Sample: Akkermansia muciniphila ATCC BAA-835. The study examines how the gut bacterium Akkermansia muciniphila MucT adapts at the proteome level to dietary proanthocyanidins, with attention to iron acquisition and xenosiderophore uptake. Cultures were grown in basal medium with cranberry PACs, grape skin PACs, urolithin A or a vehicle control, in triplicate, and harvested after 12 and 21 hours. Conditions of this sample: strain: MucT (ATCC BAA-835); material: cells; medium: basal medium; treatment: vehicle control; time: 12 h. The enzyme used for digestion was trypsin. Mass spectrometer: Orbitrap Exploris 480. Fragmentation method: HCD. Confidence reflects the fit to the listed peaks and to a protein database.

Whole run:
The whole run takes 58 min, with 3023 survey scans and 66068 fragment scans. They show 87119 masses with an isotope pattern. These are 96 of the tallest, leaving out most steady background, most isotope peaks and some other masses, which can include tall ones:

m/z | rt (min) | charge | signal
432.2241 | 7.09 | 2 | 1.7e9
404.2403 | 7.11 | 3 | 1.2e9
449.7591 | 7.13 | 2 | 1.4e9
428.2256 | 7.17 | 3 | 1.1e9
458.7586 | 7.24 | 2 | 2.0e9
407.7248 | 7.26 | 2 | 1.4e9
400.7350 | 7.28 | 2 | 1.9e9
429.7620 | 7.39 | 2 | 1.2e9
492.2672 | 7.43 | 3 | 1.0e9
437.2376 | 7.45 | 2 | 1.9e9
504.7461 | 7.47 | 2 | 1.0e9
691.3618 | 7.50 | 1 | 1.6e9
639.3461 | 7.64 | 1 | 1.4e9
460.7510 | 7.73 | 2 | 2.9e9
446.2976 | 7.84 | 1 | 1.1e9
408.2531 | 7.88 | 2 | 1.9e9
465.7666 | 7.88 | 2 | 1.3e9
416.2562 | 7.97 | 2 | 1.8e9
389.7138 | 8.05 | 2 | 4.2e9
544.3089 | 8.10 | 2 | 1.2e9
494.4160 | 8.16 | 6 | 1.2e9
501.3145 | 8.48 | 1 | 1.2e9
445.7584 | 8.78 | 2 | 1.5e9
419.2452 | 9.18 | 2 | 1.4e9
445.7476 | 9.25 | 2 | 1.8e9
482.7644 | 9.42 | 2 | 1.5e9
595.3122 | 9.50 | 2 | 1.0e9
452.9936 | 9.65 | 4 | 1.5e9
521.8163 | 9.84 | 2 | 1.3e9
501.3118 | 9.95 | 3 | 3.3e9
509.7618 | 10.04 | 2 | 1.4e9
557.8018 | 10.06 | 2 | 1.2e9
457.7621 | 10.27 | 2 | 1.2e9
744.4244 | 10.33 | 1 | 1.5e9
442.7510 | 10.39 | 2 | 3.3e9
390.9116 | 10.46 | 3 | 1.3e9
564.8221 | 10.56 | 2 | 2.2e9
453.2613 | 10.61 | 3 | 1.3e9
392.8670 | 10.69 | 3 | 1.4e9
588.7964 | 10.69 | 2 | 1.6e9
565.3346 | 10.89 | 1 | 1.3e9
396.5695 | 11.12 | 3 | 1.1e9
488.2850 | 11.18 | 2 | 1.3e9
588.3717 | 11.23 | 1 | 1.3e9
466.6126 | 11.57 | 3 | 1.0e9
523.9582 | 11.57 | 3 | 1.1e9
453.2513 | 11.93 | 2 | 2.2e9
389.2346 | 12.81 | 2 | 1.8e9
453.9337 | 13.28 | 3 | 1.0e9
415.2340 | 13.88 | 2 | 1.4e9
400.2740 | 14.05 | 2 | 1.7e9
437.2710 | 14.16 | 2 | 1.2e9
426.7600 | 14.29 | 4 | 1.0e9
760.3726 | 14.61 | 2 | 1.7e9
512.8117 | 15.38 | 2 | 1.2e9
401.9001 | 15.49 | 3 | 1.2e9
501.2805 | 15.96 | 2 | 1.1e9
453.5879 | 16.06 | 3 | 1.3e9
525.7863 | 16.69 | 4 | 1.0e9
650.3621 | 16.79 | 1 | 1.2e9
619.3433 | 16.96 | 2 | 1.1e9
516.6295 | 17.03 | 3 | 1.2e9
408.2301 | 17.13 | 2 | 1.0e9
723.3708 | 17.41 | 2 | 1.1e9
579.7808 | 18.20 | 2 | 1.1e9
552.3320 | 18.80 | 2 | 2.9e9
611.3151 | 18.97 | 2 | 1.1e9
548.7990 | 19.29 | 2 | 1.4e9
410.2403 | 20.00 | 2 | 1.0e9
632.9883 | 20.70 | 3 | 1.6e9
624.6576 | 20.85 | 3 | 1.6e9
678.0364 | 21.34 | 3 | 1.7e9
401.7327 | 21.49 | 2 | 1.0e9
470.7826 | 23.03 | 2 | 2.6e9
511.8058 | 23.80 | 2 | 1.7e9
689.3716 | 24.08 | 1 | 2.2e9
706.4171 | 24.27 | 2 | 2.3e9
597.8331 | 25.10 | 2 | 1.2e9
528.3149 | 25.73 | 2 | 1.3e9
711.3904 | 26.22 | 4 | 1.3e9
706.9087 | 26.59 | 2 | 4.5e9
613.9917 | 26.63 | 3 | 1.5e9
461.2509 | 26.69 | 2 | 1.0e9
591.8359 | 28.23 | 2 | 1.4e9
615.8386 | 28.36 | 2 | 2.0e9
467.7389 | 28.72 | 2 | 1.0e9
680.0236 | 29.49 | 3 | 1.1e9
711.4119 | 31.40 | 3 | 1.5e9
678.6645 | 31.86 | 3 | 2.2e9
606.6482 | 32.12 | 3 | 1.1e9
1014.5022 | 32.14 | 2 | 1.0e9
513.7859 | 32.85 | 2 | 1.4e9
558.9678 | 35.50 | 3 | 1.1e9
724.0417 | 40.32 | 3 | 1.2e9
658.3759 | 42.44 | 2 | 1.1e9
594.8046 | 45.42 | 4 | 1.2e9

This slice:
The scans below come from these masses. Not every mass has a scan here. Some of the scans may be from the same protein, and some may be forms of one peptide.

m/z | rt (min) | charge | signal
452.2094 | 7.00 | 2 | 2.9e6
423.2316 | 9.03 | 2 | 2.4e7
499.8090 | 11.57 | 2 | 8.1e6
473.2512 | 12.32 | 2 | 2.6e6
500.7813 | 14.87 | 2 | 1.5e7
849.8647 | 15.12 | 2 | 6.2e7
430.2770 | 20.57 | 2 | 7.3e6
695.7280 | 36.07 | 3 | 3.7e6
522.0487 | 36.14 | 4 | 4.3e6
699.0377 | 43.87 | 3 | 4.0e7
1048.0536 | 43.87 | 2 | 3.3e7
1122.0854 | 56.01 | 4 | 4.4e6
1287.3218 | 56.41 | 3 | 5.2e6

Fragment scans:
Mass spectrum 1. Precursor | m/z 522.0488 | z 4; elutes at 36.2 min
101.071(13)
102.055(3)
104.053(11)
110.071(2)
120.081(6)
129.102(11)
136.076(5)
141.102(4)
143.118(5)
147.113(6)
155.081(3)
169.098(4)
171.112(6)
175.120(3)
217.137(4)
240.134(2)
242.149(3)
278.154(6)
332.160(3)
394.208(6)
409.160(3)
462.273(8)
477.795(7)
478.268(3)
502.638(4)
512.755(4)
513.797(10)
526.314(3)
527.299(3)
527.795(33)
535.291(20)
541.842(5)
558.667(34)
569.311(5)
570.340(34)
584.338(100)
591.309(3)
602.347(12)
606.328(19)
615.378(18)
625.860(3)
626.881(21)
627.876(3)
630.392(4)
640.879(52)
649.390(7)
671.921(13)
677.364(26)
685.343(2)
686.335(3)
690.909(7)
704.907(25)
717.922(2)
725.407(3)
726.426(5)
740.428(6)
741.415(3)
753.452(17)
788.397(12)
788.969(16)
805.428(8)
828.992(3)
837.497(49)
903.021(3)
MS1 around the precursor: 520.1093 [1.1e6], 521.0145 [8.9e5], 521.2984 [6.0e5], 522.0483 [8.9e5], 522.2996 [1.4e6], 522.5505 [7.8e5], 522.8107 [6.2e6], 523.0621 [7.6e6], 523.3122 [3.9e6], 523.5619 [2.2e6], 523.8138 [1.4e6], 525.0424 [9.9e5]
Peptide call: ARIPLRESMLLQAAGSIMK
Reliability: 98%
Source protein: TPM domain-containing protein (Amuc_1024, B2UQW5)
Peaks accounted for:
101.071(13) imm. Q
102.055(3) imm. E
104.053(11) imm. M
110.071(2) ?
120.081(6) ?
129.102(11) y1-H2O
136.076(5) ?
141.102(4) ?
143.118(5) ?
147.113(6) y1
155.081(3) ?
169.098(4) ?
171.112(6) ?
175.120(3) ?
217.137(4) ?
240.134(2) ?
242.149(3) internal-LQ
278.154(6) y2
332.160(3) ?
394.208(6) y8-H2O 2+
409.160(3) ?
462.273(8) b8 2+
477.795(7) ?
478.268(3) y4
502.638(4) ?
512.755(4) ?
513.797(10) ?
526.314(3) ?
527.299(3) ?
527.795(33) b9 2+
535.291(20) y5
541.842(5) ?
558.667(34) ?
569.311(5) ?
570.340(34) ?
584.338(100) b10 2+
591.309(3) ?
602.347(12) ?
606.328(19) y6
615.378(18) ?
625.860(3) ?
626.881(21) ?
627.876(3) ?
630.392(4) ?
640.879(52) b11 2+
649.390(7) ?
671.921(13) ?
677.364(26) y7
685.343(2) ?
686.335(3) ?
690.909(7) ?
704.907(25) b12 2+
717.922(2) ?
725.407(3) ?
726.426(5) ?
740.428(6) b13 2+
741.415(3) ?
753.452(17) ?
788.397(12) y8-NH3
788.969(16) ?
805.428(8) y8
828.992(3) ?
837.497(49) ?
903.021(3) ?

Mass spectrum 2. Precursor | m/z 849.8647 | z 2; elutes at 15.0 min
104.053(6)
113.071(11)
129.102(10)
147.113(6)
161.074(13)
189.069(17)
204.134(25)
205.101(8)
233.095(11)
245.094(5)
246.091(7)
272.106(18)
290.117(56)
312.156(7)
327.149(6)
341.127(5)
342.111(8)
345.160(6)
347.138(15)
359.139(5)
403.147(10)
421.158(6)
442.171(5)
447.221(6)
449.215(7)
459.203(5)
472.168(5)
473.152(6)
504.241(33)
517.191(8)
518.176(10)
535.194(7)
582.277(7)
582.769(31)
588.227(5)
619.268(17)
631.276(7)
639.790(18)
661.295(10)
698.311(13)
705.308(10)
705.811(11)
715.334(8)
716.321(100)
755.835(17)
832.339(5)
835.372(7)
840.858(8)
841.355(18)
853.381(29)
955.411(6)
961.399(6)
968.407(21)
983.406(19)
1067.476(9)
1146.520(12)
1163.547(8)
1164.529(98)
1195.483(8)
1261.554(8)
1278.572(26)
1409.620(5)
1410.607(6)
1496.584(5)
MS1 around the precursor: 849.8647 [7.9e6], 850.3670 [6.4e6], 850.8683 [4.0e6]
Peptide call: unassigned

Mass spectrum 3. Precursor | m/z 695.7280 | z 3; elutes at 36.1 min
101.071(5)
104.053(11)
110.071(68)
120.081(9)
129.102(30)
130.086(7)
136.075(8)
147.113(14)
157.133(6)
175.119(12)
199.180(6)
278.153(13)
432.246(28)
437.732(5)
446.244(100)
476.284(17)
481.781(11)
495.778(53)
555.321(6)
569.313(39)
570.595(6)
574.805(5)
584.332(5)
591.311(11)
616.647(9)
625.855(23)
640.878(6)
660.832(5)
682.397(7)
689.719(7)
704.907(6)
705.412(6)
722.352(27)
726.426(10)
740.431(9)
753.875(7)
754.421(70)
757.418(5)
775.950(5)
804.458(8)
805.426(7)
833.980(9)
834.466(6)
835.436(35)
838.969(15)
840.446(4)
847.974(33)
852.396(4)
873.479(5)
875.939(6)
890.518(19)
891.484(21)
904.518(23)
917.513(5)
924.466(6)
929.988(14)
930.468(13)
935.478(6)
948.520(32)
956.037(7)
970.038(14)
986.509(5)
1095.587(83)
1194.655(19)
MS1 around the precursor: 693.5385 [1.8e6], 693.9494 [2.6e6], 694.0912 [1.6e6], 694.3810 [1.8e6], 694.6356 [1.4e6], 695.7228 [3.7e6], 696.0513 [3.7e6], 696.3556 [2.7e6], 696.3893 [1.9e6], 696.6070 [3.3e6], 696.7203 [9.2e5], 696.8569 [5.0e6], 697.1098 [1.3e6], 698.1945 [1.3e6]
The same neutral mass as scan 1, at another charge and at about the same time. Shared peaks include scan 1's b10 2+, b11 2+, b12 2+, b13 2+, y1, y2 and y8.
Peptide call: ARIPLRESMLLQAAGSIMK
Reliability: 99%
Source protein: TPM domain-containing protein (Amuc_1024, B2UQW5)
Peaks accounted for:
101.071(5) imm. Q
104.053(11) imm. M
110.071(68) ?
120.081(9) ?
129.102(30) y1-H2O
130.086(7) y1-NH3
136.075(8) ?
147.113(14) y1
157.133(6) ?
175.119(12) ?
199.180(6) ?
278.153(13) y2
432.246(28) ?
437.732(5) ?
446.244(100) ?
476.284(17) ?
481.781(11) ?
495.778(53) ?
555.321(6) ?
569.313(39) ?
570.595(6) ?
574.805(5) ?
584.332(5) b10 2+
591.311(11) ?
616.647(9) ?
625.855(23) ?
640.878(6) b11 2+
660.832(5) ?
682.397(7) ?
689.719(7) parent-H2O 3+
704.907(6) b12 2+
705.412(6) b12 2+ iso1
722.352(27) ?
726.426(10) ?
740.431(9) b13 2+
753.875(7) ?
754.421(70) ?
757.418(5) ?
775.950(5) b14 2+
804.458(8) b15 2+
805.426(7) y8
833.980(9) ?
834.466(6) ?
835.436(35) ?
838.969(15) b16-H2O 2+
840.446(4) ?
847.974(33) b16 2+
852.396(4) ?
873.479(5) ?
875.939(6) ?
890.518(19) ?
891.484(21) ?
904.518(23) b17 2+
917.513(5) ?
924.466(6) ?
929.988(14) ?
930.468(13) ?
935.478(6) ?
948.520(32) ?
956.037(7) ?
970.038(14) b18 2+
986.509(5) ?
1095.587(83) ?
1194.655(19) ?

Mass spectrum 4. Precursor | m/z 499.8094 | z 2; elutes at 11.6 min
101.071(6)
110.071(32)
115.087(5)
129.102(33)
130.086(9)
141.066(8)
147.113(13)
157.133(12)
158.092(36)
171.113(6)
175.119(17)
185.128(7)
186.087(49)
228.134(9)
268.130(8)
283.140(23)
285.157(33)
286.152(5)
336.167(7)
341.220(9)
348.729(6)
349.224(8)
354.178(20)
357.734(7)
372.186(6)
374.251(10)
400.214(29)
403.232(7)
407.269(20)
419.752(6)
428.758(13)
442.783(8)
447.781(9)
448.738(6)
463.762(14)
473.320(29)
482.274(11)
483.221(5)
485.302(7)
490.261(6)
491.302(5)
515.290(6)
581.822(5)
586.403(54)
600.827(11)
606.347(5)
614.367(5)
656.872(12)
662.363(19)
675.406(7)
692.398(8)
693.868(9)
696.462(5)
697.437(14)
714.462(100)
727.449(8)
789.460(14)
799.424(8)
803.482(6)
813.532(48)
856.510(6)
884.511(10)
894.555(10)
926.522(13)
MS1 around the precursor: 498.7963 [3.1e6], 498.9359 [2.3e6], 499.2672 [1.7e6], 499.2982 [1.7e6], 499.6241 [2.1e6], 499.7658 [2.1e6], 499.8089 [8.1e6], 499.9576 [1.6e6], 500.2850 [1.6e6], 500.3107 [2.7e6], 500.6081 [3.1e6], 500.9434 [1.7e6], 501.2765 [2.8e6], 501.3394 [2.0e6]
Peptide call: NAVQLVARK
Reliability: 99%
Source protein: TPM domain-containing protein (Amuc_1024, B2UQW5)
Peaks accounted for:
101.071(6) imm. Q
110.071(32) ?
115.087(5) ?
129.102(33) y1-H2O
130.086(9) y1-NH3
141.066(8) ?
147.113(13) y1
157.133(12) ?
158.092(36) a2
171.113(6) internal-AV
175.119(17) ?
185.128(7) ?
186.087(49) b2
228.134(9) internal-VQ
268.130(8) b3-NH3
283.140(23) ?
285.157(33) b3
286.152(5) ?
336.167(7) ?
341.220(9) internal-VQL
348.729(6) ?
349.224(8) y6-NH3 2+
354.178(20) ?
357.734(7) y6 2+
372.186(6) ?
374.251(10) y3
400.214(29) ?
403.232(7) ?
407.269(20) y7 2+
419.752(6) ?
428.758(13) ?
442.783(8) ?
447.781(9) ?
448.738(6) ?
463.762(14) ?
473.320(29) y4
482.274(11) ?
483.221(5) ?
485.302(7) ?
490.261(6) ?
491.302(5) ?
515.290(6) ?
581.822(5) ?
586.403(54) y5
600.827(11) ?
606.347(5) ?
614.367(5) ?
656.872(12) ?
662.363(19) ?
675.406(7) ?
692.398(8) ?
693.868(9) ?
696.462(5) ?
697.437(14) y6-NH3
714.462(100) y6
727.449(8) ?
789.460(14) ?
799.424(8) ?
803.482(6) ?
813.532(48) y7
856.510(6) ?
884.511(10) ?
894.555(10) ?
926.522(13) ?

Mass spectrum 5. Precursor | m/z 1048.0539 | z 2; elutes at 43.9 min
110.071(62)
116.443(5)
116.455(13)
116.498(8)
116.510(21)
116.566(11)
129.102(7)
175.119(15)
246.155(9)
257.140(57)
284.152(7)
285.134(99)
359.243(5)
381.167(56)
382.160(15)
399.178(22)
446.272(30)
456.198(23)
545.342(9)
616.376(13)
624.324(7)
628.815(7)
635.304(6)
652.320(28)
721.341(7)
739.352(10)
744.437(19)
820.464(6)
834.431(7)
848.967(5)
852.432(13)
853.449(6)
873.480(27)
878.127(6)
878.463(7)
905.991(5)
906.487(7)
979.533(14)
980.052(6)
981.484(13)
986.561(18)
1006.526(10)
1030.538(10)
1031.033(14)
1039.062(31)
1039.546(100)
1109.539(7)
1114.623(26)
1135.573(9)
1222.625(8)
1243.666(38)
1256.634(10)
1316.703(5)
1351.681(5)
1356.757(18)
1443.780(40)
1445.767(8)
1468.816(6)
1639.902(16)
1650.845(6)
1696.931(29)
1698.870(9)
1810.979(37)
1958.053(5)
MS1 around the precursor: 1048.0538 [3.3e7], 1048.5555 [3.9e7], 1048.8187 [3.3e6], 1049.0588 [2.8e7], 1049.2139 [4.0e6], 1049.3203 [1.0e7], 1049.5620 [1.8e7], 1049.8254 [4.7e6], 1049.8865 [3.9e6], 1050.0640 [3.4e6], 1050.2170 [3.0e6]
Peptide call: HFNGPVSLEQIEQAVSLAR
Reliability: 99%
Source protein: Nitroreductase (Amuc_2097, B2UPM8)
Peaks accounted for:
110.071(62) imm. H
116.443(5) ?
116.455(13) ?
116.498(8) ?
116.510(21) ?
116.566(11) ?
129.102(7) ?
175.119(15) y1
246.155(9) y2
257.140(57) a2
284.152(7) ?
285.134(99) b2
359.243(5) y3
381.167(56) b3-H2O
382.160(15) ?
399.178(22) b3
446.272(30) y4
456.198(23) b4
545.342(9) y5
616.376(13) y6
624.324(7) a6
628.815(7) ?
635.304(6) ?
652.320(28) b6
721.341(7) b7-H2O
739.352(10) b7
744.437(19) y7
820.464(6) y15 2+
834.431(7) b8-H2O
848.967(5) y16 2+
852.432(13) b8
853.449(6) ?
873.480(27) y8
878.127(6) ?
878.463(7) ?
905.991(5) y17 2+
906.487(7) y17 2+ iso1
979.533(14) y18 2+
980.052(6) ?
981.484(13) b9
986.561(18) y9
1006.526(10) ?
1030.538(10) ?
1031.033(14) ?
1039.062(31) ?
1039.546(100) parent-NH3 2+
1109.539(7) b10
1114.623(26) y10
1135.573(9) ?
1222.625(8) b11
1243.666(38) y11
1256.634(10) ?
1316.703(5) ?
1351.681(5) ?
1356.757(18) y12
1443.780(40) y13
1445.767(8) ?
1468.816(6) ?
1639.902(16) y15
1650.845(6) ?
1696.931(29) y16
1698.870(9) ?
1810.979(37) y17
1958.053(5) y18

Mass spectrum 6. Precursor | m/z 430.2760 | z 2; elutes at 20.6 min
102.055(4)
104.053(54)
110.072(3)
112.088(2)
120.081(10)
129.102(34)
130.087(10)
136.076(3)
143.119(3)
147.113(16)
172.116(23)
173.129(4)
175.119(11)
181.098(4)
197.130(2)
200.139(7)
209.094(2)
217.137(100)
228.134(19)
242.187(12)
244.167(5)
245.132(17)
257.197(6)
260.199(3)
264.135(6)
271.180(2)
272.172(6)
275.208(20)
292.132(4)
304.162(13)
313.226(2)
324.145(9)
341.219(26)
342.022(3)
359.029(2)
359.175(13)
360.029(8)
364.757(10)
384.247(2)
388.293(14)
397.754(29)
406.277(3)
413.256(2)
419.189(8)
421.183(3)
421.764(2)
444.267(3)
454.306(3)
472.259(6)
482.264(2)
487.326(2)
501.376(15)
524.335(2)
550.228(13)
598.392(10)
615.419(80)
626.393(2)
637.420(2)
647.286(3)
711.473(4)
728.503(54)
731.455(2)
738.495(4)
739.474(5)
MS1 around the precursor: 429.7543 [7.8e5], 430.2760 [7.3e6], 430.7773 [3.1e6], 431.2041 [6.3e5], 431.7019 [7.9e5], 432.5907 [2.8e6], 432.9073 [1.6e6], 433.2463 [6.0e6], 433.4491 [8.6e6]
Peptide call: MLNLLKK
Reliability: 99%
Source protein: Nitroreductase (Amuc_2097, B2UPM8)
Peaks accounted for:
102.055(4) ?
104.053(54) imm. M
110.072(3) ?
112.088(2) ?
120.081(10) ?
129.102(34) y1-H2O
130.087(10) y1-NH3
136.076(3) ?
143.119(3) ?
147.113(16) y1
172.116(23) ?
173.129(4) ?
175.119(11) ?
181.098(4) ?
197.130(2) ?
200.139(7) internal-LN-CO
209.094(2) ?
217.137(100) a2
228.134(19) internal-LN
242.187(12) internal-LK
244.167(5) ?
245.132(17) b2
257.197(6) y2-H2O
260.199(3) ?
264.135(6) ?
271.180(2) ?
272.172(6) ?
275.208(20) y2
292.132(4) ?
304.162(13) ?
313.226(2) ?
324.145(9) ?
341.219(26) internal-LNL
342.022(3) ?
359.029(2) ?
359.175(13) b3
360.029(8) ?
364.757(10) y6 2+
384.247(2) ?
388.293(14) y3
397.754(29) ?
406.277(3) ?
413.256(2) ?
419.189(8) ?
421.183(3) ?
421.764(2) parent-NH3 2+
444.267(3) a4
454.306(3) ?
472.259(6) b4
482.264(2) ?
487.326(2) ?
501.376(15) y4
524.335(2) ?
550.228(13) ?
598.392(10) y5-NH3
615.419(80) y5
626.393(2) ?
637.420(2) ?
647.286(3) ?
711.473(4) y6-NH3
728.503(54) y6
731.455(2) ?
738.495(4) ?
739.474(5) ?

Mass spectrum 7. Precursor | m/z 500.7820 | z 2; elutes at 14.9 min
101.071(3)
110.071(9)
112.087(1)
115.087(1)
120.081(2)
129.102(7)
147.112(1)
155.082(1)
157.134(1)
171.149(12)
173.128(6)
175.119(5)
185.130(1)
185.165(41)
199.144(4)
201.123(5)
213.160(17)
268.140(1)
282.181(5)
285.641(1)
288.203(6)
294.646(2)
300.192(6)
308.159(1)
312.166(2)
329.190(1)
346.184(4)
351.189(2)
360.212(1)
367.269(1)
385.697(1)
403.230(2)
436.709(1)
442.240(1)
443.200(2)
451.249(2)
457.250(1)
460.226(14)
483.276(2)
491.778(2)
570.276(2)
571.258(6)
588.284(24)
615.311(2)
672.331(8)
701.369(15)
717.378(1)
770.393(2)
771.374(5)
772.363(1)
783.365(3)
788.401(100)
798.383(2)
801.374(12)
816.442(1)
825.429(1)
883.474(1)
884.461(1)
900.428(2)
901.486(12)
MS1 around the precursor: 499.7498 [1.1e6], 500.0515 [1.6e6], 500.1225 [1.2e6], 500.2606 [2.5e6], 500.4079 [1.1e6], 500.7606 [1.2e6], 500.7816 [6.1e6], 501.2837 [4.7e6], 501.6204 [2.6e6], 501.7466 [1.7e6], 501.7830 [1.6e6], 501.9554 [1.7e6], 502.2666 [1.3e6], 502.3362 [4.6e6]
Peptide call: VLSLQNGNR
Reliability: 99%
Source protein: Nitroreductase (Amuc_2097, B2UPM8)
Peaks accounted for:
101.071(3) imm. Q
110.071(9) ?
112.087(1) imm. R-NH3
115.087(1) ?
120.081(2) ?
129.102(7) ?
147.112(1) ?
155.082(1) ?
157.134(1) ?
171.149(12) ?
173.128(6) internal-LS-CO
175.119(5) y1
185.130(1) ?
185.165(41) a2
199.144(4) ?
201.123(5) internal-LS
213.160(17) b2
268.140(1) ?
282.181(5) b3-H2O
285.641(1) ?
288.203(6) ?
294.646(2) y5 2+
300.192(6) b3
308.159(1) ?
312.166(2) ?
329.190(1) ?
346.184(4) y3
351.189(2) y6 2+
360.212(1) ?
367.269(1) ?
385.697(1) y7-H2O 2+
403.230(2) ?
436.709(1) ?
442.240(1) y8-H2O 2+
443.200(2) y4-NH3
451.249(2) y8 2+
457.250(1) ?
460.226(14) y4
483.276(2) ?
491.778(2) parent-H2O 2+
570.276(2) ?
571.258(6) y5-NH3
588.284(24) y5
615.311(2) ?
672.331(8) ?
701.369(15) y6
717.378(1) ?
770.393(2) y7-H2O
771.374(5) y7-NH3
772.363(1) ?
783.365(3) ?
788.401(100) y7
798.383(2) ?
801.374(12) ?
816.442(1) ?
825.429(1) ?
883.474(1) y8-H2O
884.461(1) y8-NH3
900.428(2) ?
901.486(12) y8
Another precursor seems to contribute: VVEGPDDIR, charge 2, m/z 500.26; its peaks: 199.144 = b2, 288.203 = y2, 403.230 = y3, 615.311 = y5, 672.331 = y6, 801.374 = y7

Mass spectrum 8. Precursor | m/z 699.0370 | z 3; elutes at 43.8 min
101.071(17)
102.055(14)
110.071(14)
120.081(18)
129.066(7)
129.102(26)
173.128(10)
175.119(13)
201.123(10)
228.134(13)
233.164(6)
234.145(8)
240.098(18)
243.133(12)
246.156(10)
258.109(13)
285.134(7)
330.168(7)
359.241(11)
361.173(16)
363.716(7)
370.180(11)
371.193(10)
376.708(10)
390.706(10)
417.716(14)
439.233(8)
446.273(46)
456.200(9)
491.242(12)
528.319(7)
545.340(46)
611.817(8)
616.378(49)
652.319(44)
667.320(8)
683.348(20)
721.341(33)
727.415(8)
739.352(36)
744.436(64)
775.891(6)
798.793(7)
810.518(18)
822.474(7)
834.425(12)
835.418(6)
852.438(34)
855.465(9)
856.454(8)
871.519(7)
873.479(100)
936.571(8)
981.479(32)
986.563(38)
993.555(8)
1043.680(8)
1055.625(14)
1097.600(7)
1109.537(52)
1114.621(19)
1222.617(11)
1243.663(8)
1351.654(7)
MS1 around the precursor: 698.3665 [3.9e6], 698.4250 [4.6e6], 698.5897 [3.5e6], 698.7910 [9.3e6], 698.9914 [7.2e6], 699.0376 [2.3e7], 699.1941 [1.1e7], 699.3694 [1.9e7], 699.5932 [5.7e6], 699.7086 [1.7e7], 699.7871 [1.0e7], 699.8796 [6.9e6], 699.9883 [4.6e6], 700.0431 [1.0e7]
The same neutral mass as scan 5, at another charge and at about the same time. Recurring here: that scan's y4, y5, y6, y7, y8, y9, y10 and y11.
Peptide call: HFNGPVSLEQIEQAVSLAR
Reliability: 99%
Source protein: Nitroreductase (Amuc_2097, B2UPM8)
Peaks accounted for:
101.071(17) imm. Q
102.055(14) imm. E
110.071(14) imm. H
120.081(18) imm. F
129.066(7) ?
129.102(26) ?
173.128(10) internal-SL-CO
175.119(13) y1
201.123(10) internal-SL
228.134(13) ?
233.164(6) ?
234.145(8) ?
240.098(18) internal-EQ-H2O
243.133(12) internal-LE
246.156(10) y2
258.109(13) internal-EQ
285.134(7) b2
330.168(7) internal-SLE
359.241(11) y3
361.173(16) b7-H2O 2+
363.716(7) y7-H2O 2+
370.180(11) b7 2+
371.193(10) internal-LEQ
376.708(10) ?
390.706(10) ?
417.716(14) b8-H2O 2+
439.233(8) ?
446.273(46) y4
456.200(9) b4
491.242(12) b9 2+
528.319(7) y5-NH3
545.340(46) y5
611.817(8) b11 2+
616.378(49) y6
652.319(44) b6
667.320(8) ?
683.348(20) ?
721.341(33) b7-H2O
727.415(8) y7-NH3
739.352(36) b7
744.436(64) y7
775.891(6) b14 2+
798.793(7) ?
810.518(18) ?
822.474(7) ?
834.425(12) b8-H2O
835.418(6) ?
852.438(34) b8
855.465(9) y8-H2O
856.454(8) y8-NH3
871.519(7) ?
873.479(100) y8
936.571(8) ?
981.479(32) b9
986.563(38) y9
993.555(8) ?
1043.680(8) ?
1055.625(14) ?
1097.600(7) y10-NH3
1109.537(52) b10
1114.621(19) y10
1222.617(11) b11
1243.663(8) y11
1351.654(7) b12

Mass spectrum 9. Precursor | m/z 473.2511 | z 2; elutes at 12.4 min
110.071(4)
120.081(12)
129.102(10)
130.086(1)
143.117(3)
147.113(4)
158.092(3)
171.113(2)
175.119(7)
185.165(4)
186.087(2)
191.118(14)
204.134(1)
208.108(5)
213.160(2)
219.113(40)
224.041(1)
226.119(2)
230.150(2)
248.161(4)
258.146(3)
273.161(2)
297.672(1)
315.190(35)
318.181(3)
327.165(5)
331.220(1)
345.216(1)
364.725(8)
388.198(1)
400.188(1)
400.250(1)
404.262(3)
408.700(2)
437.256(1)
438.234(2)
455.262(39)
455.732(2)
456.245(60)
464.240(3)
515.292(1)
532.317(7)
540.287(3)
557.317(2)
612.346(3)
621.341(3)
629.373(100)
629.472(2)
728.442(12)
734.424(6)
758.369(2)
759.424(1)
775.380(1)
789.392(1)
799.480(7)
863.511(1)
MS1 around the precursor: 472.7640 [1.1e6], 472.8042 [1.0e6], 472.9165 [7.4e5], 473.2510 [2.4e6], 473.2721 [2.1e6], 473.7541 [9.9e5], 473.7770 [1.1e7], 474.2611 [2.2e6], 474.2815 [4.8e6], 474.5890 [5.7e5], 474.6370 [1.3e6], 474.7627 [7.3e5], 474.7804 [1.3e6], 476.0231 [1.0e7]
Peptide call: GLSMPERR
Reliability: 90%
Source protein: Nitroreductase (Amuc_2097, B2UPM8)
Peaks accounted for:
110.071(4) ?
120.081(12) ?
129.102(10) ?
130.086(1) ?
143.117(3) a2
147.113(4) ?
158.092(3) y1-NH3
171.113(2) b2
175.119(7) y1
185.165(4) ?
186.087(2) ?
191.118(14) ?
204.134(1) ?
208.108(5) ?
213.160(2) ?
219.113(40) ?
224.041(1) ?
226.119(2) ?
230.150(2) a3
248.161(4) ?
258.146(3) b3
273.161(2) ?
297.672(1) ?
315.190(35) ?
318.181(3) ?
327.165(5) ?
331.220(1) y2
345.216(1) ?
364.725(8) ?
388.198(1) y6 2+
400.188(1) ?
400.250(1) ?
404.262(3) ?
408.700(2) ?
437.256(1) ?
438.234(2) ?
455.262(39) ?
455.732(2) ?
456.245(60) ?
464.240(3) parent-H2O 2+
515.292(1) ?
532.317(7) ?
540.287(3) y4-NH3
557.317(2) y4
612.346(3) ?
621.341(3) ?
629.373(100) ?
629.472(2) ?
728.442(12) ?
734.424(6) ?
758.369(2) y6-NH3
759.424(1) ?
775.380(1) y6
789.392(1) ?
799.480(7) ?
863.511(1) ?

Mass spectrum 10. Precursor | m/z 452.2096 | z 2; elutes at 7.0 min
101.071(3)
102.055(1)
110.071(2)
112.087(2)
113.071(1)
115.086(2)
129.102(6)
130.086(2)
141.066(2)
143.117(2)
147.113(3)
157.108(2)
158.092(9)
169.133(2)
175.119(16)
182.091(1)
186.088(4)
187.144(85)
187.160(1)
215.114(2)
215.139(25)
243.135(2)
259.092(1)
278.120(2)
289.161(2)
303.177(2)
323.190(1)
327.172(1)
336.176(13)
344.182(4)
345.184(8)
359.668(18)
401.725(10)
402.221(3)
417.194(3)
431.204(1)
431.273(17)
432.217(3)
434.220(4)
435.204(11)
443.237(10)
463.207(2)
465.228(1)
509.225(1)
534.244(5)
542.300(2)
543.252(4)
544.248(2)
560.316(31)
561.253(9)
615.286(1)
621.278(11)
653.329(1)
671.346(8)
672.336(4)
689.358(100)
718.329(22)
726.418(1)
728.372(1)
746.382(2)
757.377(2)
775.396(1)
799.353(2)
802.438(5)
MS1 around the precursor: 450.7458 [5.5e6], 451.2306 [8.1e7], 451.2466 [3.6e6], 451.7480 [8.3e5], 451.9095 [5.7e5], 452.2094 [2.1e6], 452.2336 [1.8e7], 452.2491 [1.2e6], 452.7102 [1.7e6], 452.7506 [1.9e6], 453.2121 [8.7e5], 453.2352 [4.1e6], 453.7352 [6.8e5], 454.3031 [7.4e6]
Peptide call: NAPSAC(pam)NR
Reliability: 90%
Source protein: Nitroreductase (Amuc_2097, B2UPM8)
Peaks accounted for:
101.071(3) ?
102.055(1) ?
110.071(2) ?
112.087(2) imm. R-NH3
113.071(1) ?
115.086(2) ?
129.102(6) ?
130.086(2) ?
141.066(2) ?
143.117(2) ?
147.113(3) ?
157.108(2) y1-H2O
158.092(9) a2
169.133(2) ?
175.119(16) y1
182.091(1) ?
186.088(4) b2
187.144(85) ?
187.160(1) ?
215.114(2) ?
215.139(25) ?
243.135(2) ?
259.092(1) ?
278.120(2) ?
289.161(2) y2
303.177(2) ?
323.190(1) ?
327.172(1) ?
336.176(13) ?
344.182(4) ?
345.184(8) ?
359.668(18) y6 2+
401.725(10) ?
402.221(3) ?
417.194(3) ?
431.204(1) ?
431.273(17) ?
432.217(3) ?
434.220(4) ?
435.204(11) ?
443.237(10) ?
463.207(2) y3
465.228(1) ?
509.225(1) ?
534.244(5) y4
542.300(2) ?
543.252(4) ?
544.248(2) ?
560.316(31) ?
561.253(9) ?
615.286(1) ?
621.278(11) y5
653.329(1) ?
671.346(8) ?
672.336(4) ?
689.358(100) ?
718.329(22) y6
726.418(1) ?
728.372(1) ?
746.382(2) ?
757.377(2) ?
775.396(1) ?
799.353(2) ?
802.438(5) ?

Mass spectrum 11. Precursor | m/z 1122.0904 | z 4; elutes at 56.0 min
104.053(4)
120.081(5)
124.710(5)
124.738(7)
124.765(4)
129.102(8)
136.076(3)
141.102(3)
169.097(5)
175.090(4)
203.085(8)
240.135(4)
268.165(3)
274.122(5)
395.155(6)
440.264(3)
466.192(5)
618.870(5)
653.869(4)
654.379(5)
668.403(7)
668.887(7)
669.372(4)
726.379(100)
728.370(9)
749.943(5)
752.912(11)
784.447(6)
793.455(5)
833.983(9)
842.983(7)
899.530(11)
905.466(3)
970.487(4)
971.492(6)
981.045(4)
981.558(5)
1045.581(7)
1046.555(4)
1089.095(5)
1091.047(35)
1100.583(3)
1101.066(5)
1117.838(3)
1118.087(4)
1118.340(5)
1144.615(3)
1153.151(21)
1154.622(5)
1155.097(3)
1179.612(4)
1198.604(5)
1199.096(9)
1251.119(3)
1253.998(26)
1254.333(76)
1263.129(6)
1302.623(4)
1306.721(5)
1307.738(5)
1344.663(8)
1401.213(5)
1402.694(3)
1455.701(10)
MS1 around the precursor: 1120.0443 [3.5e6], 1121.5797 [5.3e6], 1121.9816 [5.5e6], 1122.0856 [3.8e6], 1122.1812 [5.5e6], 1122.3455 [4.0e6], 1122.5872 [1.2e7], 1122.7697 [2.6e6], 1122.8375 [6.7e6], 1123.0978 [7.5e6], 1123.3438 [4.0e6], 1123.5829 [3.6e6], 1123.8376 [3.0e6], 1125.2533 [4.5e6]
Peptide call: KLEVRTPLIDAVYSVLYESKPPMEALAELMTRDPRPELD
Reliability: 90%
Source protein: Glycerol-3-phosphate dehydrogenase [NAD(P)+] (gpsA, B2UQ94)
Peaks accounted for:
104.053(4) imm. M
120.081(5) ?
124.710(5) ?
124.738(7) ?
124.765(4) ?
129.102(8) ?
136.076(3) imm. Y
141.102(3) ?
169.097(5) ?
175.090(4) ?
203.085(8) ?
240.135(4) ?
268.165(3) ?
274.122(5) ?
395.155(6) ?
440.264(3) ?
466.192(5) ?
618.870(5) b11 2+
653.869(4) ?
654.379(5) b17 3+
668.403(7) b12 2+
668.887(7) ?
669.372(4) ?
726.379(100) y6
728.370(9) ?
749.943(5) b13 2+
752.912(11) ?
784.447(6) b14-H2O 2+
793.455(5) b14 2+
833.983(9) b15-H2O 2+
842.983(7) b15 2+
899.530(11) b16 2+
905.466(3) ?
970.487(4) ?
971.492(6) ?
981.045(4) b17 2+
981.558(5) ?
1045.581(7) b18 2+
1046.555(4) ?
1089.095(5) b19 2+
1091.047(35) y19 2+
1100.583(3) ?
1101.066(5) ?
1117.838(3) parent-NH3 4+
1118.087(4) parent-NH3 4+ iso1
1118.340(5) parent-NH3 4+ iso2
1144.615(3) b20-NH3 2+
1153.151(21) b20 2+
1154.622(5) ?
1155.097(3) y20 2+
1179.612(4) ?
1198.604(5) y21 2+
1199.096(9) y21 2+ iso1
1251.119(3) ?
1253.998(26) b33 3+
1254.333(76) b33 3+ iso1
1263.129(6) y22 2+
1302.623(4) ?
1306.721(5) b23-H2O 2+
1307.738(5) ?
1344.663(8) y23 2+
1401.213(5) y24 2+
1402.694(3) ?
1455.701(10) ?

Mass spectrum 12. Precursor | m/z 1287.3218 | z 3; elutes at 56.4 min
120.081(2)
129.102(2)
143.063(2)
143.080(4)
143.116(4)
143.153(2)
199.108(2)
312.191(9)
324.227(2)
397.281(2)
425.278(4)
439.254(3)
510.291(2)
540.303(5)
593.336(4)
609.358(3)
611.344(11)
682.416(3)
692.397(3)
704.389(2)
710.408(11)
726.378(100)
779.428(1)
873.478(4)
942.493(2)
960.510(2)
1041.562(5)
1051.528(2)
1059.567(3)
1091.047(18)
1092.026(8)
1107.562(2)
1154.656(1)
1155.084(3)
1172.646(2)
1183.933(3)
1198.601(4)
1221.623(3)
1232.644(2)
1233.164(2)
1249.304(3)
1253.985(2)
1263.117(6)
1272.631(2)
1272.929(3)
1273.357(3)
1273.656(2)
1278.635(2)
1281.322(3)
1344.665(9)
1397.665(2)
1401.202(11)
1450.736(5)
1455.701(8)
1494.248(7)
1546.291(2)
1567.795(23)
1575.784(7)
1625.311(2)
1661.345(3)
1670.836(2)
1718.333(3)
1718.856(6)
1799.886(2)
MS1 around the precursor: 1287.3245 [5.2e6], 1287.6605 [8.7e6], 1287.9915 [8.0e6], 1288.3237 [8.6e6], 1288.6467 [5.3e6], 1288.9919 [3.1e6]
Compared with scan 11, this peptide measures about 625.39 Da lighter. Shared peaks include that scan's y6, y19 2+, y20 2+, y21 2+, y22 2+, y23 2+ and y24 2+.
Peptide call: TPLIDAVYSVLYESKPPMEALAELMTRDPRPELD
Reliability: 90%
Source protein: Glycerol-3-phosphate dehydrogenase [NAD(P)+] (gpsA, B2UQ94)
Peaks accounted for:
120.081(2) ?
129.102(2) ?
143.063(2) ?
143.080(4) ?
143.116(4) ?
143.153(2) ?
199.108(2) b2
312.191(9) b3
324.227(2) internal-PLI
397.281(2) a4
425.278(4) b4
439.254(3) internal-PLID
510.291(2) internal-PLIDA
540.303(5) b5
593.336(4) b6-H2O
609.358(3) internal-PLIDAV
611.344(11) b6
682.416(3) a7
692.397(3) b7-H2O
704.389(2) ?
710.408(11) b7
726.378(100) y6
779.428(1) ?
873.478(4) b8
942.493(2) b9-H2O
960.510(2) b9
1041.562(5) b10-H2O
1051.528(2) ?
1059.567(3) b10
1091.047(18) y19 2+
1092.026(8) ?
1107.562(2) ?
1154.656(1) b11-H2O
1155.084(3) y20 2+
1172.646(2) b11
1183.933(3) ?
1198.601(4) y21 2+
1221.623(3) ?
1232.644(2) ?
1233.164(2) ?
1249.304(3) ?
1253.985(2) ?
1263.117(6) y22 2+
1272.631(2) ?
1272.929(3) ?
1273.357(3) ?
1273.656(2) ?
1278.635(2) ?
1281.322(3) parent-H2O 3+
1344.665(9) y23 2+
1397.665(2) ?
1401.202(11) y24 2+
1450.736(5) y25 2+
1455.701(8) ?
1494.248(7) y26 2+
1546.291(2) ?
1567.795(23) b28 2+
1575.784(7) y27 2+
1625.311(2) y28 2+
1661.345(3) ?
1670.836(2) ?
1718.333(3) y30 2+
1718.856(6) ?
1799.886(2) ?

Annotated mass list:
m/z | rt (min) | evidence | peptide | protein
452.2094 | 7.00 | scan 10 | NAPSAC(pam)NR | Nitroreductase (B2UPM8)
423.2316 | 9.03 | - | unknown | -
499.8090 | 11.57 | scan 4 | NAVQLVARK | TPM domain-containing protein (B2UQW5)
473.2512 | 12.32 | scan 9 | GLSMPERR | Nitroreductase (B2UPM8)
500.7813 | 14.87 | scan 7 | VLSLQNGNR | Nitroreductase (B2UPM8)
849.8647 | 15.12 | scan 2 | unknown | -
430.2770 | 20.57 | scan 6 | MLNLLKK | Nitroreductase (B2UPM8)
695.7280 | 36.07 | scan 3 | ARIPLRESMLLQAAGSIMK | TPM domain-containing protein (B2UQW5)
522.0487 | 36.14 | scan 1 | ARIPLRESMLLQAAGSIMK | TPM domain-containing protein (B2UQW5)
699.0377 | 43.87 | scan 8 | HFNGPVSLEQIEQAVSLAR | Nitroreductase (B2UPM8)
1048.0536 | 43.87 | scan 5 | HFNGPVSLEQIEQAVSLAR | Nitroreductase (B2UPM8)
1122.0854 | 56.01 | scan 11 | KLEVRTPLIDAVYSVLYESKPPMEALAELMTRDPRPELD | gpsA
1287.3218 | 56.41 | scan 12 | TPLIDAVYSVLYESKPPMEALAELMTRDPRPELD | gpsA

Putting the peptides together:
- Scans 1, 3 and 4: 2 peptides of TPM domain-containing protein (Amuc_1024, B2UQW5). These scans cover residues 153-180 of its 206 residues.
- Scans 5, 6, 7, 8, 9 and 10: 5 peptides of Nitroreductase (Amuc_2097, B2UPM8). These scans cover residues 3-9, 67-74, 175-201 and 218-226 of its 334 residues.
- Scans 11 and 12: 2 peptides of Glycerol-3-phosphate dehydrogenase [NAD(P)+] (gpsA, B2UQ94). These scans cover residues 298-336 of its 336 residues.